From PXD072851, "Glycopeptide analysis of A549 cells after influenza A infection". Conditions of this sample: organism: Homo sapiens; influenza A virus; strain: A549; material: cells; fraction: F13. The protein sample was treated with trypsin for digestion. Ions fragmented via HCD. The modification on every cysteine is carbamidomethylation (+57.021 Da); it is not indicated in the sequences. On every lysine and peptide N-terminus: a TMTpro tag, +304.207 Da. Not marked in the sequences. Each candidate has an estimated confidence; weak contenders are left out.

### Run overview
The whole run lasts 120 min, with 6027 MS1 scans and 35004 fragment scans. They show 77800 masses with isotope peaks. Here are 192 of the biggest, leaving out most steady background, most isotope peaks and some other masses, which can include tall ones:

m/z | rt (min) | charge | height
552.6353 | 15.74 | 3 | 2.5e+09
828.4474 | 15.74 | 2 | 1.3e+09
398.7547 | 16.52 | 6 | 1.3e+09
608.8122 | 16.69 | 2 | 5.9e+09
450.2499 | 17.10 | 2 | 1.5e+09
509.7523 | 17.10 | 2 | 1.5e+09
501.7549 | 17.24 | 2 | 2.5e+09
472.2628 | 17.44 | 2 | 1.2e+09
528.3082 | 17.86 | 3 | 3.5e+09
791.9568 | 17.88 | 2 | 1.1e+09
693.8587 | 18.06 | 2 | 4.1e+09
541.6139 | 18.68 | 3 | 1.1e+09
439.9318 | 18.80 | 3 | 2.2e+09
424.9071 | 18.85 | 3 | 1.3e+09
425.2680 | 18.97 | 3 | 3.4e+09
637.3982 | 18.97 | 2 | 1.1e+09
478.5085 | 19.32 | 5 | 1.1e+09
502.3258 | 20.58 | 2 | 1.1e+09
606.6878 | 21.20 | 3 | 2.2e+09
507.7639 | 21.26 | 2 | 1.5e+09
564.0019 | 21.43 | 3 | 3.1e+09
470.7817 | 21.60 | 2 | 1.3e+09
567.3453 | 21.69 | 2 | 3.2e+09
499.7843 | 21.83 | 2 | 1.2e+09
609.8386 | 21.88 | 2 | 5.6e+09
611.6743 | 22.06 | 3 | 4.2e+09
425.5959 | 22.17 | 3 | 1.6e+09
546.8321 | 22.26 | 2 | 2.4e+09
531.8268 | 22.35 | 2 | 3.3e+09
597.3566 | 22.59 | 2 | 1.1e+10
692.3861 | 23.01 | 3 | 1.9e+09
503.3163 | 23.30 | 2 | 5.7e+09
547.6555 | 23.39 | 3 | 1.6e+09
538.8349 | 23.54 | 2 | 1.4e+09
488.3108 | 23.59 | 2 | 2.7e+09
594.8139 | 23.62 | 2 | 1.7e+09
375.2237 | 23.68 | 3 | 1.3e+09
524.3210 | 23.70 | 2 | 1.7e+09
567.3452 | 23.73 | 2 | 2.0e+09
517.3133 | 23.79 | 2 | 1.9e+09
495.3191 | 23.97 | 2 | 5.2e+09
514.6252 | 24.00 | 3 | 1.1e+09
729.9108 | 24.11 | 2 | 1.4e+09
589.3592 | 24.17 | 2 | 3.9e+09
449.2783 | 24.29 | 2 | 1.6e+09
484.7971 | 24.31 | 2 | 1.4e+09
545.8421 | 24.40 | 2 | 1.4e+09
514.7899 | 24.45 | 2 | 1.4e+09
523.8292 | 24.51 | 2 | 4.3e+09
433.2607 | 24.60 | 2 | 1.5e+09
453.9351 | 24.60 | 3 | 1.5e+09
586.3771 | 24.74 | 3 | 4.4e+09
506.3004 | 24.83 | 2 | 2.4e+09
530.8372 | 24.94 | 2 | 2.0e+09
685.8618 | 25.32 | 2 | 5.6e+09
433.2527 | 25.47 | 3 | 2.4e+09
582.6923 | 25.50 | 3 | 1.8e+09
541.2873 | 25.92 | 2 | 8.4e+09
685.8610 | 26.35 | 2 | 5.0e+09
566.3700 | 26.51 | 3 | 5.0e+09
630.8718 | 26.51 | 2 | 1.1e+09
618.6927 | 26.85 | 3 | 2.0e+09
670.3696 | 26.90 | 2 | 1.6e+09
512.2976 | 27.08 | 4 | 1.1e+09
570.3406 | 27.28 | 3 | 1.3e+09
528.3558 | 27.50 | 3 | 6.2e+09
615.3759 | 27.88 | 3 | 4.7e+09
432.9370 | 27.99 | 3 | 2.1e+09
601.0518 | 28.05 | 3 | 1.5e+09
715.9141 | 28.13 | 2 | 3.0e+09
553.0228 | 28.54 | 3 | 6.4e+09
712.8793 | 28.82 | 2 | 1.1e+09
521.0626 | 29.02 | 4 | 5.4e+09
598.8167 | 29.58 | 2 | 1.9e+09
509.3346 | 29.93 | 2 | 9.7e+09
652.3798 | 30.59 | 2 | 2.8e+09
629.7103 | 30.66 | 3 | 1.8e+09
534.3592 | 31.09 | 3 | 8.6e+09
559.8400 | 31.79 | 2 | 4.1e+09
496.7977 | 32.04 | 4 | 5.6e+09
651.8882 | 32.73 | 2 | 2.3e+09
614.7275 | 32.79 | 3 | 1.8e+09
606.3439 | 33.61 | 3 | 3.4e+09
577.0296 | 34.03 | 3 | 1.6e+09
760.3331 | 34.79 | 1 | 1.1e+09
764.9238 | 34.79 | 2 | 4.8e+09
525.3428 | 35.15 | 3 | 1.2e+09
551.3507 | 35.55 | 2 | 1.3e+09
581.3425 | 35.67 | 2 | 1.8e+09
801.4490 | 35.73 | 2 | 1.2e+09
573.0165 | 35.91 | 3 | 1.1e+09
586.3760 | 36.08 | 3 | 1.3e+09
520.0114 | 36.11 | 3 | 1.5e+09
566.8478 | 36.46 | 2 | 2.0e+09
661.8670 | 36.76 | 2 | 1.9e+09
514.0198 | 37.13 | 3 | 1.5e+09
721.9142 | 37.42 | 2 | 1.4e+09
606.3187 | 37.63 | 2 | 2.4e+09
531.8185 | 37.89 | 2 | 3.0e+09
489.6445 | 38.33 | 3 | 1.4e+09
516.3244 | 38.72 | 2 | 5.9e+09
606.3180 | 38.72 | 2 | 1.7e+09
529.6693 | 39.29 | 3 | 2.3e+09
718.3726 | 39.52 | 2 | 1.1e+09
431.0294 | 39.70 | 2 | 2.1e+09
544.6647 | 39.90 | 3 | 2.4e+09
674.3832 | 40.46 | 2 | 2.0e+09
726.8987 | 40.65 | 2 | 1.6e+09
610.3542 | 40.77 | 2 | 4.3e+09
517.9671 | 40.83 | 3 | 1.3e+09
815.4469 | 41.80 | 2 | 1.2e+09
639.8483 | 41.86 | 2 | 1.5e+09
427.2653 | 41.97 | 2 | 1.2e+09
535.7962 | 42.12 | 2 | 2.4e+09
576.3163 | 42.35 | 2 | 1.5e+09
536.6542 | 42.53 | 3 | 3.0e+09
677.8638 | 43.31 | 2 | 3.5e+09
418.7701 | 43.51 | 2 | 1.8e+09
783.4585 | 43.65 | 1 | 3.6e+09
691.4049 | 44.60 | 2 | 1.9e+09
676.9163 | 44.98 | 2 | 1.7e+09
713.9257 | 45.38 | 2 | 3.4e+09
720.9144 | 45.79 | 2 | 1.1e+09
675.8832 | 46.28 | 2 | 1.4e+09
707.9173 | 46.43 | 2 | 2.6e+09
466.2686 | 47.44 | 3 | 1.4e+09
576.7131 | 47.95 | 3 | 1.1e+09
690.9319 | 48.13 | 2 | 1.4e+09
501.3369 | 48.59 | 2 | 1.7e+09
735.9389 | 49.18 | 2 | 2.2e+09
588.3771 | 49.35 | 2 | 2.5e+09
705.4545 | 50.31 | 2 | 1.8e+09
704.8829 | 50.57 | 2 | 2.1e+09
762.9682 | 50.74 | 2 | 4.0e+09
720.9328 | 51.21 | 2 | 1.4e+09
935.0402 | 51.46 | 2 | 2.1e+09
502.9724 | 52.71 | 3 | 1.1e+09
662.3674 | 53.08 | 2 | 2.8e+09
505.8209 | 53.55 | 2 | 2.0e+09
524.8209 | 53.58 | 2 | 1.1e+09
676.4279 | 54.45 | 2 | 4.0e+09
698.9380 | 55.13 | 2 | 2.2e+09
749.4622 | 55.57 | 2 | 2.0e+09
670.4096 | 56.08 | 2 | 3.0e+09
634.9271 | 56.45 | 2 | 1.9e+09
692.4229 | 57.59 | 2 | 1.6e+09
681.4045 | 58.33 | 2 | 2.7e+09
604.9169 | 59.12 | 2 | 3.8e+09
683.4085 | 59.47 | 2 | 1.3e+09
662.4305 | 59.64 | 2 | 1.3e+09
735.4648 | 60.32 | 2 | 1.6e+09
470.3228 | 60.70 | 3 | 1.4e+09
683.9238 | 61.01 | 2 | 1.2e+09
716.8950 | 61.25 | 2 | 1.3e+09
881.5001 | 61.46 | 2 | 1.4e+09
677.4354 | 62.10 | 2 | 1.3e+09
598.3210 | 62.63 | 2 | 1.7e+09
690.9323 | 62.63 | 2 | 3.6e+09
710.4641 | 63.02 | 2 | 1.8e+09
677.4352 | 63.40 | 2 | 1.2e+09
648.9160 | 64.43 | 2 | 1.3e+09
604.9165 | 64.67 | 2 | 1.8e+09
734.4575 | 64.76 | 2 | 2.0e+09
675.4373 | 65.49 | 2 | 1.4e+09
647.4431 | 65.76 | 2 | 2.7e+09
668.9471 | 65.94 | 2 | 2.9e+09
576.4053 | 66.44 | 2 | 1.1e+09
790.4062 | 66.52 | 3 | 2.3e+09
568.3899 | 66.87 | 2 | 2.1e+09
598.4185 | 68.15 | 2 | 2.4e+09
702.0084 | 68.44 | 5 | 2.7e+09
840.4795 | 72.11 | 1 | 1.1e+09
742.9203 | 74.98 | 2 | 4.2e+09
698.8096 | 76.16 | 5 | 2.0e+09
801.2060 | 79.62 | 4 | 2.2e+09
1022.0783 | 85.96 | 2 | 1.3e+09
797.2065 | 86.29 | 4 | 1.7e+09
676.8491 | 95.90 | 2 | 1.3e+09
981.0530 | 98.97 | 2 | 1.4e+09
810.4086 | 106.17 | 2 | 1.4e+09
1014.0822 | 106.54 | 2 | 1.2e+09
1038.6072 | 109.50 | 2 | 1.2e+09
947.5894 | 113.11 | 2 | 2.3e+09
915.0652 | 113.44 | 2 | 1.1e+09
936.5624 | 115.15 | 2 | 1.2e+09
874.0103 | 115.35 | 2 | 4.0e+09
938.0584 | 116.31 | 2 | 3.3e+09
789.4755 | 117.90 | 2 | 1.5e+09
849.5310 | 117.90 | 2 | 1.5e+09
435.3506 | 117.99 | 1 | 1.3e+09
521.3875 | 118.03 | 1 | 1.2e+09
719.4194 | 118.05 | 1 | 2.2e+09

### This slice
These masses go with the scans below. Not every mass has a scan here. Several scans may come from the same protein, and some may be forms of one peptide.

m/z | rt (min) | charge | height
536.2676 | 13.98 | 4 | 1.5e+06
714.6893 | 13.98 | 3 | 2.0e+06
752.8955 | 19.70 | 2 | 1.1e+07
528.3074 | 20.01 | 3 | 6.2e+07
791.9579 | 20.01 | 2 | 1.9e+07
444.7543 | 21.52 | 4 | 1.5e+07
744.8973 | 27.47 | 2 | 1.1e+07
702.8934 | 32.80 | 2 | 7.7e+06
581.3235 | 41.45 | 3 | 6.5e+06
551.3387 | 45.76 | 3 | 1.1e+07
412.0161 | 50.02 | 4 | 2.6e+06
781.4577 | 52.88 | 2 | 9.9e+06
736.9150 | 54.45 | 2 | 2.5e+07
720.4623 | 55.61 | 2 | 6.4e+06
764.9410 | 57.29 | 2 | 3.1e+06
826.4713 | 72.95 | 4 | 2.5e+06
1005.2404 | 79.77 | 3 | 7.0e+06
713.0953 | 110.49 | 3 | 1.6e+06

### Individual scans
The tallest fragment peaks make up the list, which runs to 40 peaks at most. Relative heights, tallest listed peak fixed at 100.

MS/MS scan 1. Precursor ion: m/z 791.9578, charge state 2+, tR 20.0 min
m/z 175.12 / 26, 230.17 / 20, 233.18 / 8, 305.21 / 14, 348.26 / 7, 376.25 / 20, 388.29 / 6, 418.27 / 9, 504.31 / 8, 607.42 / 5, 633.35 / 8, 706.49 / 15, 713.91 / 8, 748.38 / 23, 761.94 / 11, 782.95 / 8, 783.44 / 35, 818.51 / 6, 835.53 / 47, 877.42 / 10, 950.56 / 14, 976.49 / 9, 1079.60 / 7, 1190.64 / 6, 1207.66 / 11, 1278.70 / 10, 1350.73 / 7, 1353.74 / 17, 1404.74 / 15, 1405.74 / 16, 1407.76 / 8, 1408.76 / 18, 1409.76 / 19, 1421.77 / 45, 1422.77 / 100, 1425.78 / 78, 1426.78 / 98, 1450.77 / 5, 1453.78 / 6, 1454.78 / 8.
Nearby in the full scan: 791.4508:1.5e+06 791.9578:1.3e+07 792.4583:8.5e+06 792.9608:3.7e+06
Match: AQEDEVKR (high, 99%)
Source protein: Sec1 family domain-containing protein 1 (SCFD1, Q8WVM8)
Peak assignments: 835.53 = y4, 783.44 = precursor-NH3 2+, 175.12 = y1, 748.38 = b4, 376.25 = b1, 706.49 = y3, 950.56 = y5, 305.21 = intact tag, 1207.66 = y7, 877.42 = b5, 976.49 = b6, 418.27 = y4 2+, 633.35 = b3, 504.31 = b2, 782.95 = precursor-H2O 2+, 1079.60 = y6, 348.26 = a1, 818.51 = y4-NH3, 1190.64 = y7-NH3, 607.42 = y2

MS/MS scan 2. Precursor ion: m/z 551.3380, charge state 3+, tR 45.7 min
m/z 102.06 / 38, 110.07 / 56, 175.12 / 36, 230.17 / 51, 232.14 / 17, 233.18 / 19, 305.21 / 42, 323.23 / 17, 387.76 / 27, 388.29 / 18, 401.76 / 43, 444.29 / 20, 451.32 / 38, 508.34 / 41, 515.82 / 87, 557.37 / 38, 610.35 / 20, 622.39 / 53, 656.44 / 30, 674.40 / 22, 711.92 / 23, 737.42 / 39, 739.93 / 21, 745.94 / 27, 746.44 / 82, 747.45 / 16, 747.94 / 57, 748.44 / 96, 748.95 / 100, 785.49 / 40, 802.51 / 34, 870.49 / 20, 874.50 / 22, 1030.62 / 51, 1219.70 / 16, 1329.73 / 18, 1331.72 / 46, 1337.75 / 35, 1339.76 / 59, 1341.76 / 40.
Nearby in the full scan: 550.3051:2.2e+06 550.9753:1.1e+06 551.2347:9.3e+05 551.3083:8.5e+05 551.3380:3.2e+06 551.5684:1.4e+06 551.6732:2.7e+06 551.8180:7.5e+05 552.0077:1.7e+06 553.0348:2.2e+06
Match: RLVEIDNGK (high, 99%)
Source protein: Prelamin-A/C (LMNA, P02545)
Peak assignments: 515.82 = b6 2+, 622.39 = y3, 1030.62 = b6, 401.76 = b4 2+, 305.21 = intact tag, 508.34 = y2, 785.49 = b4-NH3, 737.42 = y4, 451.32 = y1, 557.37 = b2-NH3, 102.06 = immonium E, 802.51 = b4, 656.44 = b3-NH3

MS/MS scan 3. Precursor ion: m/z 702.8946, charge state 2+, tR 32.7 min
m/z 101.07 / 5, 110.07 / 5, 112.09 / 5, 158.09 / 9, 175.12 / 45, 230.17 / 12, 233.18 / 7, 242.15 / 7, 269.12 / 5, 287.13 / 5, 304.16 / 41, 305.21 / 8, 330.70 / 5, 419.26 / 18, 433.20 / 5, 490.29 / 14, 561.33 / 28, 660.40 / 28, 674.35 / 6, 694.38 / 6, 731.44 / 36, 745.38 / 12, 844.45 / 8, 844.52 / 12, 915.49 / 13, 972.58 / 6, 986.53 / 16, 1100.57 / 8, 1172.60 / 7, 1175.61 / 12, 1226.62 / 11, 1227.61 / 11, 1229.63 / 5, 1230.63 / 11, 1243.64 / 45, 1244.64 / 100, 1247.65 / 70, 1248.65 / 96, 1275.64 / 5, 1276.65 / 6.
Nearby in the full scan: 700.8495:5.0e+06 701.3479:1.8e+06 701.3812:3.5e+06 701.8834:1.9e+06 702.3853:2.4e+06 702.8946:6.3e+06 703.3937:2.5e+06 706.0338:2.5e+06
Match: NAAVALQEER (high, 99%)
Source protein: Isobutyryl-CoA dehydrogenase, mitochondrial (ACAD8, Q9UKU7)
Peak assignments: 175.12 = y1, 304.16 = y2, 731.44 = b5, 561.33 = b3, 660.40 = b4, 419.26 = b1, 986.53 = y9, 490.29 = b2, 915.49 = y8, 844.52 = b6, 745.38 = y6, 158.09 = y1-NH3, 844.45 = y7, 305.21 = intact tag, 242.15 = int LQ, 674.35 = y5, 694.38 = precursor-NH3 2+, 972.58 = b7, 433.20 = y3, 112.09 = immonium R-NH3, 287.13 = y2-NH3, 101.07 = immonium Q

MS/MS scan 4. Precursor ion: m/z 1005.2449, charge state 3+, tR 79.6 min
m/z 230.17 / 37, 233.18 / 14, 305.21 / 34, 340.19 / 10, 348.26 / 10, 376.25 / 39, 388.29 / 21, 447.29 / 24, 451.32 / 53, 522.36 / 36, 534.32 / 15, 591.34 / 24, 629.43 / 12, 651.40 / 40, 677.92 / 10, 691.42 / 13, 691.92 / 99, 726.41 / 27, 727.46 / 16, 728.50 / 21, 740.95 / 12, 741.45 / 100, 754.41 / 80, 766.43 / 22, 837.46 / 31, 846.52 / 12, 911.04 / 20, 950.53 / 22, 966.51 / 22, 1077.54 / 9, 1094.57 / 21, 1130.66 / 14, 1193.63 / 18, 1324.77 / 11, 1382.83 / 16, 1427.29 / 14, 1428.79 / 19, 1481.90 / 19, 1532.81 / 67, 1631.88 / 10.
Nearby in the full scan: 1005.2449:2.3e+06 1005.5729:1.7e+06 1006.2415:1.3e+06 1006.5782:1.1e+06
Match: AASGYPVKVPLEVQEADEAK (high, 99%)
Source protein: Valine--tRNA ligase (VARS1, P26640)
Peak assignments: 741.45 = b9 2+, 691.92 = b8 2+, 754.41 = b5, 1532.81 = y11, 451.32 = y1, 651.40 = y3, 376.25 = b1, 522.36 = y2, 305.21 = intact tag, 837.46 = y5, 726.41 = a5, 591.34 = b4, 447.29 = b2, 766.43 = y4, 966.51 = y6, 950.53 = b7, 728.50 = int PVKV, 1094.57 = y7, 911.04 = b12 2+, 1481.90 = b9, 1193.63 = y8, 1382.83 = b8, 534.32 = b3, 1130.66 = y15 2+, 629.43 = int PVK, 846.52 = b11 2+, 1631.88 = y12, 348.26 = a1, 340.19 = int PLE, 1077.54 = y7-NH3

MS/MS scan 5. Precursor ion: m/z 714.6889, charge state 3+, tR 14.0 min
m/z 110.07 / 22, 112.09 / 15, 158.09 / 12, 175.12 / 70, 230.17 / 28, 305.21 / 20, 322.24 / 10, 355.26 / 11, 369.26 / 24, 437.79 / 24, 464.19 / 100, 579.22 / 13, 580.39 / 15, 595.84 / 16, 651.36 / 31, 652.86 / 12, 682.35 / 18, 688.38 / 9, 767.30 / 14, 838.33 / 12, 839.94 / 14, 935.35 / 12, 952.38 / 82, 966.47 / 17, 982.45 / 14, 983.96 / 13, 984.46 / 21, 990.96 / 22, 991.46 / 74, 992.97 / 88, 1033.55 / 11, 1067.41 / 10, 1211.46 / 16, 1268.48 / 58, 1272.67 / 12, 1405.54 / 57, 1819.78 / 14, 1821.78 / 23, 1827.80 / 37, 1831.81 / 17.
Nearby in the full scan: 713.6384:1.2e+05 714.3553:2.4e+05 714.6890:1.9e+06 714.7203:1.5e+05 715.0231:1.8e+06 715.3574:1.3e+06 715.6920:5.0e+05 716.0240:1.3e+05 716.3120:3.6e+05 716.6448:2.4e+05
Match: KHGGSDNASTDCER (high, 99%)
Source protein: Nardilysin (NRDC, O43847)
Peak assignments: 464.19 = y3, 952.38 = y8, 175.12 = y1, 1268.48 = y12, 1405.54 = y13, 369.26 = b1 2+, 437.79 = b2 2+, 110.07 = immonium H, 305.21 = intact tag, 1211.46 = y11, 595.84 = b6 2+, 112.09 = immonium R-NH3, 767.30 = y6, 839.94 = b11 2+, 579.22 = y4, 652.86 = b7 2+, 838.33 = y7, 935.35 = y8-NH3, 158.09 = y1-NH3, 1067.41 = y9, 688.38 = b8 2+

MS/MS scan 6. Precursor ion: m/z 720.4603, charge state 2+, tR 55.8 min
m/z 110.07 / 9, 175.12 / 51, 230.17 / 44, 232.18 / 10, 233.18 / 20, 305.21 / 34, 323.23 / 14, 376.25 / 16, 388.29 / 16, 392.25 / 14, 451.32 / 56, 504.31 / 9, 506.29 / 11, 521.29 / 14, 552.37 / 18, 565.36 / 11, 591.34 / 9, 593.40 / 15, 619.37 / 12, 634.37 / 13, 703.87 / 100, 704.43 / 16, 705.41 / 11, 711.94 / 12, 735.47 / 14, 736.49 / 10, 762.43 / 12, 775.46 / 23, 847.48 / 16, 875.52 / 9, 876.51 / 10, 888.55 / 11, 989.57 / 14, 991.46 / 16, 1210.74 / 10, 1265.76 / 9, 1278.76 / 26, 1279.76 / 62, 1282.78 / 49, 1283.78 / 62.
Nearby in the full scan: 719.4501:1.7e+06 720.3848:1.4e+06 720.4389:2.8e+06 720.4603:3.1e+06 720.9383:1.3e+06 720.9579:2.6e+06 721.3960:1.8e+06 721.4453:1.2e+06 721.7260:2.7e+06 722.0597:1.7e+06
Match: AQSLAITK (high, 99%)
Source protein: Centriole and centriolar satellite protein OFD1 (OFD1, O75665)
Peak assignments: 451.32 = y1, 305.21 = intact tag, 775.46 = b5, 552.37 = y2, 376.25 = b1, 704.43 = b4, 711.94 = precursor-NH3 2+, 888.55 = b6, 736.49 = y4, 504.31 = b2, 591.34 = b3
Probably mixed in: SELAGLNK, 2+, precursor 720.44. Ions: 521.29 = b2, 565.36 = y2, 634.37 = b3, 705.41 = b4, 735.47 = y4, 762.43 = b5, 875.52 = b6

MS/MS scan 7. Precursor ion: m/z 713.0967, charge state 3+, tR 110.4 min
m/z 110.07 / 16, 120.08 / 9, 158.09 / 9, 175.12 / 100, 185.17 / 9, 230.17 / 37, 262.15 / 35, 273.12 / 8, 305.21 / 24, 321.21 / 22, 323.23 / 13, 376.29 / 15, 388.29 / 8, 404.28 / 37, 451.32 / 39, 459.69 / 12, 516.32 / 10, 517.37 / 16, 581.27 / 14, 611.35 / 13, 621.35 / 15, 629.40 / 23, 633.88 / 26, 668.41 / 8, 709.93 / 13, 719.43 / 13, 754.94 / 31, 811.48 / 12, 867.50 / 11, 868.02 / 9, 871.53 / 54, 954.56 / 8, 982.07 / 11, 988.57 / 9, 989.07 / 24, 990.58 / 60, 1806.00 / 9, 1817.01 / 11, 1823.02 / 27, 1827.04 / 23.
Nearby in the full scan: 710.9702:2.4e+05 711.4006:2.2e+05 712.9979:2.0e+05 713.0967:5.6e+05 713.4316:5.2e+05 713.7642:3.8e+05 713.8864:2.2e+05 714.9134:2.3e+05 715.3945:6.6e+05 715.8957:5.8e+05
Match: VISDKDLELLLDR (high, 99%)
Source protein: Lymphoid-specific helicase (HELLS, Q9NRZ9)
Peak assignments: 175.12 = y1, 871.53 = y7, 404.28 = b1, 754.94 = b8 2+, 633.88 = b6 2+, 305.21 = intact tag, 629.40 = y5, 517.37 = b2, 376.29 = a1, 709.93 = y9 2+, 719.43 = b4, 811.48 = b9 2+, 867.50 = y12 2+, 516.32 = y4, 868.02 = b10 2+, 158.09 = y1-NH3, 273.12 = y2-NH3

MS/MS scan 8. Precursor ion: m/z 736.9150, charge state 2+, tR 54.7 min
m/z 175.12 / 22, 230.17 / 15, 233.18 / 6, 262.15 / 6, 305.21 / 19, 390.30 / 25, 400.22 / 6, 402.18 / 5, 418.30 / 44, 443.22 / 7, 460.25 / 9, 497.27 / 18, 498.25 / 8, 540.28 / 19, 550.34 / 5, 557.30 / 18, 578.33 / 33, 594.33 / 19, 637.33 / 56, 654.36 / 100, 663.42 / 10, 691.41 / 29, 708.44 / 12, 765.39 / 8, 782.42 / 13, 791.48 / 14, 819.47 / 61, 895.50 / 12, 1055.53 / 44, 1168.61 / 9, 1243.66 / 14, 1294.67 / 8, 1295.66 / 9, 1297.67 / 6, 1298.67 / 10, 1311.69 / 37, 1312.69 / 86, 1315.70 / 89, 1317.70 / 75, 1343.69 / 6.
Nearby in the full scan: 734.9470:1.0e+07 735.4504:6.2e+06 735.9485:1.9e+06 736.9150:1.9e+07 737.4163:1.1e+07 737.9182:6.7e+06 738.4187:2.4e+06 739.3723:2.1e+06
Match: ICLQPPPTSR (high, 99%)
Source protein: Valine--tRNA ligase (VARS1, P26640)
Peak assignments: 654.36 = y6, 819.47 = b4, 637.33 = y6-NH3, 1055.53 = y9, 418.30 = b1, 578.33 = b2, 691.41 = b3, 390.30 = a1, 175.12 = y1, 540.28 = y5-NH3, 305.21 = intact tag, 557.30 = y5, 791.48 = a4, 782.42 = y7, 895.50 = y8, 663.42 = a3, 460.25 = y4, 765.39 = y7-NH3, 443.22 = y4-NH3, 262.15 = y2, 402.18 = int CLQ, 550.34 = a2

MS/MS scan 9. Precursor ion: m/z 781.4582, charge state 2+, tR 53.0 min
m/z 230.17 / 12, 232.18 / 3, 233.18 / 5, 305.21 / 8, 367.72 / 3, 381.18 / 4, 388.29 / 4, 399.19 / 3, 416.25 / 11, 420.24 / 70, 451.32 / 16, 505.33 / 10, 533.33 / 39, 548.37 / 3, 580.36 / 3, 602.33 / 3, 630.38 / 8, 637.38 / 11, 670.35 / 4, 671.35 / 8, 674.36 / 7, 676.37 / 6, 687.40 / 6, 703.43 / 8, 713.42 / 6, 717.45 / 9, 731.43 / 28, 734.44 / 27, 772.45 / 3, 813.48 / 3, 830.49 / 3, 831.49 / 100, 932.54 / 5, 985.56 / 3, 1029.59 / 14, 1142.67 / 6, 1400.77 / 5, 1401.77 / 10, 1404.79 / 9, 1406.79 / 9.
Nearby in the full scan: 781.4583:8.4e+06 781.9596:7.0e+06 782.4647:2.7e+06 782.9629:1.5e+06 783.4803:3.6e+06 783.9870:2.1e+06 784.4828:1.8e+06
Match: DLPTPPGEK (high, 99%)
Source protein: Valine--tRNA ligase (VARS1, P26640)
Peak assignments: 831.49 = y5, 420.24 = b1, 533.33 = b2, 731.43 = b4, 734.44 = y4, 451.32 = y1, 1029.59 = y7, 637.38 = y3, 416.25 = y5 2+, 505.33 = a2, 703.43 = a4, 305.21 = intact tag, 630.38 = b3, 1142.67 = y8, 713.42 = b4-H2O, 932.54 = y6, 381.18 = int PPGE, 580.36 = y2, 813.48 = y5-H2O, 772.45 = precursor-H2O 2+, 367.72 = y4 2+

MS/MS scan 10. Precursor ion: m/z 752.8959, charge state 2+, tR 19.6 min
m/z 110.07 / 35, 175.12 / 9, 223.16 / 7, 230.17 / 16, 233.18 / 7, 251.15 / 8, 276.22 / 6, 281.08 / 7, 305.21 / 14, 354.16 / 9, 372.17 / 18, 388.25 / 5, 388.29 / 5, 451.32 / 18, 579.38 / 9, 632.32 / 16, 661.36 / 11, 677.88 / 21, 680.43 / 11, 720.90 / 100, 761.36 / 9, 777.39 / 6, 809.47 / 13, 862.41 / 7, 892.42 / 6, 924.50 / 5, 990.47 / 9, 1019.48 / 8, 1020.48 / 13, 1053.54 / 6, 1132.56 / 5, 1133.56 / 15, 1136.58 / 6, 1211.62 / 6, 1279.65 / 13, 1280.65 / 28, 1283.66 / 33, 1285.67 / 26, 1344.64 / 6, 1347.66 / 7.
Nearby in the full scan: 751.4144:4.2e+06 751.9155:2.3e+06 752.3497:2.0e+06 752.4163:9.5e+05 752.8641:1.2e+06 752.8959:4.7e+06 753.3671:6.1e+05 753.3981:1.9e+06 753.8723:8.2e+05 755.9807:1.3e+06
Match: M[Oxidation]EDETQK (fairly high, 90%)
Source protein: Phosphatidylinositol transfer protein beta isoform (PITPNB, P48739)
Peak assignments: 720.90 = precursor-CH4SO 2+, 451.32 = y1, 632.32 = b3-CH4SO, 305.21 = intact tag, 809.47 = y4, 680.43 = y3, 761.36 = b4-CH4SO, 579.38 = y2, 990.47 = b6-CH4SO, 862.41 = b5-CH4SO, 1053.54 = y6, 924.50 = y5

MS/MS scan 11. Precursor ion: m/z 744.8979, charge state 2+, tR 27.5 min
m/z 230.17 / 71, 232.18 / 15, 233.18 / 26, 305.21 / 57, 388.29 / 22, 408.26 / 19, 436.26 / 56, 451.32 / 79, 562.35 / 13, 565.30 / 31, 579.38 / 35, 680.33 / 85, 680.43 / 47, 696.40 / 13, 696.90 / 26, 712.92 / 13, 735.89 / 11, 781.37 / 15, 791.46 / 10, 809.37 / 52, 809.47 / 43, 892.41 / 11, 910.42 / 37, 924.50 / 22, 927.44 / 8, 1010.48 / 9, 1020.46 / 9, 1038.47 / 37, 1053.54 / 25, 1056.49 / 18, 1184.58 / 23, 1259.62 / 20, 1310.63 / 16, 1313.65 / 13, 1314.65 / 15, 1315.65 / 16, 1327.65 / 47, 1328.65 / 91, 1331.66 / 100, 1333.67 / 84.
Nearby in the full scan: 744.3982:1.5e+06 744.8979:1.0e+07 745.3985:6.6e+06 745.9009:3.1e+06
Relative to scan 10, the neutral mass is about 16.00 Da lighter. Recurring here: scan 10's y1, y2, y3, y4, y5 and y6.
Match: MEDETQK (high, 99%)
Source protein: Phosphatidylinositol transfer protein beta isoform (PITPNB, P48739)
Peak assignments: 680.33 = b3, 451.32 = y1, 305.21 = intact tag, 436.26 = b1, 809.37 = b4, 680.43 = y3, 809.47 = y4, 1038.47 = b6, 910.42 = b5, 579.38 = y2, 565.30 = b2, 1053.54 = y6, 924.50 = y5, 408.26 = a1, 781.37 = a4, 562.35 = y2-NH3, 892.41 = b5-H2O, 735.89 = precursor-H2O 2+, 791.46 = y4-H2O, 1010.48 = a6, 1020.46 = b6-H2O

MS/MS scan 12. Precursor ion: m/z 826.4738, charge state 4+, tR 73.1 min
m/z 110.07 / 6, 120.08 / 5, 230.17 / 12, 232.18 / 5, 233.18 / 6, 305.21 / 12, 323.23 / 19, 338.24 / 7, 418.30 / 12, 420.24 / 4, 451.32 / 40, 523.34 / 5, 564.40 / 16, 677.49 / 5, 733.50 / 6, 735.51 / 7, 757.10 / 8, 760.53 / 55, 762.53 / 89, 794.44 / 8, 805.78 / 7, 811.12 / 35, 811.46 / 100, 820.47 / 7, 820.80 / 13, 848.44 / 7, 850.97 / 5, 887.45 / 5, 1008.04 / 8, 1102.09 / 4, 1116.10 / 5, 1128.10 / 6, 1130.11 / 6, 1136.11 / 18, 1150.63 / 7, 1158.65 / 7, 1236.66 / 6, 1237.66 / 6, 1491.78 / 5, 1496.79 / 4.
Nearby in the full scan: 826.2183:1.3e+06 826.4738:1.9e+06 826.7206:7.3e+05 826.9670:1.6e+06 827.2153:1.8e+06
Match: no peptide assigned

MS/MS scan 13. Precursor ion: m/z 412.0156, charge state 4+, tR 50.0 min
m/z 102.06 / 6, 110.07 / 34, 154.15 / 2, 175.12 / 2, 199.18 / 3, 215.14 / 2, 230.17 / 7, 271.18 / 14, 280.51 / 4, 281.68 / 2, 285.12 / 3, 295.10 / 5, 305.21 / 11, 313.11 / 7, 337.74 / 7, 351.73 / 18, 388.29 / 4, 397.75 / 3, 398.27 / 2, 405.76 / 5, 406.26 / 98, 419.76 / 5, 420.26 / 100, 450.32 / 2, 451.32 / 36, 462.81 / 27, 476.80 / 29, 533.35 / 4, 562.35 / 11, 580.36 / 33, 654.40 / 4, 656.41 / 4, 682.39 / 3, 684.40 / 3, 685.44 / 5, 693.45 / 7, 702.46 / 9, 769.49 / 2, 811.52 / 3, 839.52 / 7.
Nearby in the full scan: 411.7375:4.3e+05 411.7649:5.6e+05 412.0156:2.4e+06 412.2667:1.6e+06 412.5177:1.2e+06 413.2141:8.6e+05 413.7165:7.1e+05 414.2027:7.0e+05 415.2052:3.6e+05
Match: RLQHLLEK (high, 99%)
Source protein: Lymphoid-specific helicase (HELLS, Q9NRZ9)
Peak assignments: 420.26 = b4 2+, 451.32 = y1, 110.07 = immonium H, 580.36 = y2, 476.80 = b5 2+, 351.73 = b3 2+, 305.21 = intact tag, 562.35 = y2-H2O, 702.46 = b3, 693.45 = y3, 839.52 = b4, 102.06 = immonium E, 685.44 = b3-NH3, 533.35 = b6 2+, 280.51 = b4 3+, 811.52 = a4, 281.68 = y2-H2O 2+

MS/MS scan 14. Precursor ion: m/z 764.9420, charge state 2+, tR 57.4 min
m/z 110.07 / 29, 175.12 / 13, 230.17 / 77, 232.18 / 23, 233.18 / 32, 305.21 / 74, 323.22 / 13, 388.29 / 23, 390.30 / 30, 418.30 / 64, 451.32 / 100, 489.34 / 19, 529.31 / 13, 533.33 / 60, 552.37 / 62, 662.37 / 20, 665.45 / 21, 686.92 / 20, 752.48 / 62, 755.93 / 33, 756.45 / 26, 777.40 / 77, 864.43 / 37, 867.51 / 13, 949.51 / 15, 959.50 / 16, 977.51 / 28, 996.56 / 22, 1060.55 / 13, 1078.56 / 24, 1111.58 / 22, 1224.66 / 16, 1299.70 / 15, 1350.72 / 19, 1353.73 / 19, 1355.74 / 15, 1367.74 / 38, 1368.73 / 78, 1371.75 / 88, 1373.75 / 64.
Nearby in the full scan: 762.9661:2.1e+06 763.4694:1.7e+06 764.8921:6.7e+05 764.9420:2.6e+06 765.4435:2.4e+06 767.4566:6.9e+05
Match: LDEDSLTK (high, 99%)
Source protein: Serine/threonine-protein kinase 4 (STK4, Q13043)
Peak assignments: 451.32 = y1, 777.40 = b4, 305.21 = intact tag, 418.30 = b1, 752.48 = y4, 552.37 = y2, 533.33 = b2, 864.43 = b5, 390.30 = a1, 977.51 = b6, 1078.56 = b7, 1111.58 = y7, 996.56 = y6, 665.45 = y3, 662.37 = b3, 959.50 = b6-H2O, 949.51 = a6, 1060.55 = b7-H2O, 867.51 = y5

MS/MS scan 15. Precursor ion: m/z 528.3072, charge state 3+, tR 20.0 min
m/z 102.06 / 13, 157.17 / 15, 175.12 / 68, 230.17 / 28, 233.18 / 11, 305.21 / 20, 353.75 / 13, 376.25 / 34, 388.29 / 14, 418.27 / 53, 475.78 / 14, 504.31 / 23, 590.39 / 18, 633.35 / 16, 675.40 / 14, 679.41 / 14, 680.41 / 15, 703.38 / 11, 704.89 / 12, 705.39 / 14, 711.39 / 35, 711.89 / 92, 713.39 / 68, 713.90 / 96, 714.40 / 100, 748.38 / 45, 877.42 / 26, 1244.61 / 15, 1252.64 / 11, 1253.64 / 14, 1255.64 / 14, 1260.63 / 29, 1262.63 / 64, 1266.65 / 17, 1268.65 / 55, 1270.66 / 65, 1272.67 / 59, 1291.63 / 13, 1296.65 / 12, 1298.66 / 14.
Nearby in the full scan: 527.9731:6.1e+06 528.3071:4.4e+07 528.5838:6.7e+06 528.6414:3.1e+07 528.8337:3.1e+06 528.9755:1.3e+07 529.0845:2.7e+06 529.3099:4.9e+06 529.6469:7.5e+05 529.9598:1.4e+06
Same neutral mass as scan 1, at another charge and at about the same time. The peaks in common include scan 1's b1, b2, b3, b4, b5, y1 and y4 2+.
Match: AQEDEVKR (high, 99%)
Source protein: Sec1 family domain-containing protein 1 (SCFD1, Q8WVM8)
Peak assignments: 175.12 = y1, 418.27 = y4 2+, 748.38 = b4, 376.25 = b1, 877.42 = b5, 504.31 = b2, 305.21 = intact tag, 590.39 = y2-NH3, 633.35 = b3, 475.78 = y5 2+, 102.06 = immonium E, 353.75 = y3 2+

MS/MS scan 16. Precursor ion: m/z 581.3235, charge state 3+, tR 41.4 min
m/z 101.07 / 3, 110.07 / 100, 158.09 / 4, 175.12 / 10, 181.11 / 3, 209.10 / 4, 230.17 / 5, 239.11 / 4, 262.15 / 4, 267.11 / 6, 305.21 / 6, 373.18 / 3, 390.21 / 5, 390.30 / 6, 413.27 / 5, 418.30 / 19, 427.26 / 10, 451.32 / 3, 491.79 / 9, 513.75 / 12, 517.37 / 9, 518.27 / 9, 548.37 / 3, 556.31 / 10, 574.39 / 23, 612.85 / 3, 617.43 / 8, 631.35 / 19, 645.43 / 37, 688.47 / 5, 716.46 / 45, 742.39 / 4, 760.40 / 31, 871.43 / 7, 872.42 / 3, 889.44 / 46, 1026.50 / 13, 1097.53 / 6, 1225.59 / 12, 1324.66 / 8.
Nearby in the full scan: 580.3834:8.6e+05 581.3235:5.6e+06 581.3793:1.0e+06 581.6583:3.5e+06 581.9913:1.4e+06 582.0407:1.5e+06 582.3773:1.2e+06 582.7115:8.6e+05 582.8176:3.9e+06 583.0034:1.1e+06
Match: LVGAAHEELQQSR (high, 99%)
Source protein: Prelamin-A/C (LMNA, P02545)
Peak assignments: 110.07 = immonium H, 889.44 = y7, 716.46 = b5, 645.43 = b4, 760.40 = y6, 574.39 = b3, 418.30 = b1, 631.35 = y5, 1026.50 = y8, 513.75 = y8 2+, 1225.59 = y11, 175.12 = y1, 556.31 = b8 2+, 427.26 = b6 2+, 518.27 = y4, 517.37 = b2, 491.79 = b7 2+, 617.43 = a4, 1324.66 = y12, 871.43 = y7-H2O, 305.21 = intact tag, 267.11 = int HE, 1097.53 = y9, 390.30 = a1, 688.47 = a5, 390.21 = y3, 209.10 = int AH, 158.09 = y1-NH3, 262.15 = y2, 742.39 = y6-H2O, 239.11 = int HE-CO, 101.07 = immonium Q, 181.11 = int AH-CO, 373.18 = y3-NH3, 872.42 = y7-NH3, 612.85 = b9 2+

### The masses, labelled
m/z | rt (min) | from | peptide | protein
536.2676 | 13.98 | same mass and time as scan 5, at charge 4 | KHGGSDNASTDCER | NRDC
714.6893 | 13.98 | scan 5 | KHGGSDNASTDCER | NRDC
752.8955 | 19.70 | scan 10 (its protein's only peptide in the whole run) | M[Oxidation]EDETQK | PITPNB (rests on one peptide)
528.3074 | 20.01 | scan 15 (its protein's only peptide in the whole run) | AQEDEVKR | SCFD1 (rests on one peptide)
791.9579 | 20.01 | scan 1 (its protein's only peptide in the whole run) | AQEDEVKR | SCFD1 (rests on one peptide)
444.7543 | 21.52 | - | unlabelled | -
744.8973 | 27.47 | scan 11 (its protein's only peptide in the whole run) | MEDETQK | PITPNB (rests on one peptide)
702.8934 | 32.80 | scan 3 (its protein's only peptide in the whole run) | NAAVALQEER | ACAD8 (rests on one peptide)
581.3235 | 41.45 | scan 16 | LVGAAHEELQQSR | LMNA
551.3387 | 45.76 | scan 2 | RLVEIDNGK | LMNA
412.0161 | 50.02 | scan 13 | RLQHLLEK | HELLS
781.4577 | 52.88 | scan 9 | DLPTPPGEK | VARS1
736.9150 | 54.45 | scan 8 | ICLQPPPTSR | VARS1
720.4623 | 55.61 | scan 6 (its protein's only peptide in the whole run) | AQSLAITK | OFD1 (rests on one peptide)
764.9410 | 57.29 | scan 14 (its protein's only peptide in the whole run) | LDEDSLTK | STK4 (rests on one peptide)
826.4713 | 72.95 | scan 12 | unlabelled | -
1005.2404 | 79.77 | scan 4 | AASGYPVKVPLEVQEADEAK | VARS1
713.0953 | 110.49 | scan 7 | VISDKDLELLLDR | HELLS

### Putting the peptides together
- Scans 2 and 16: 2 peptides of Prelamin-A/C (LMNA, P02545). These scans cover residues 225-233 and 284-296 of its 664 residues.
- Scans 4, 8 and 9: 3 peptides of Valine--tRNA ligase (VARS1, P26640). These scans cover residues 40-49, 281-289 and 1223-1242 of its 1264 residues.
- Scans 7 and 13: 2 peptides of Lymphoid-specific helicase (HELLS, Q9NRZ9). These scans cover residues 67-74 and 791-803 of its 838 residues.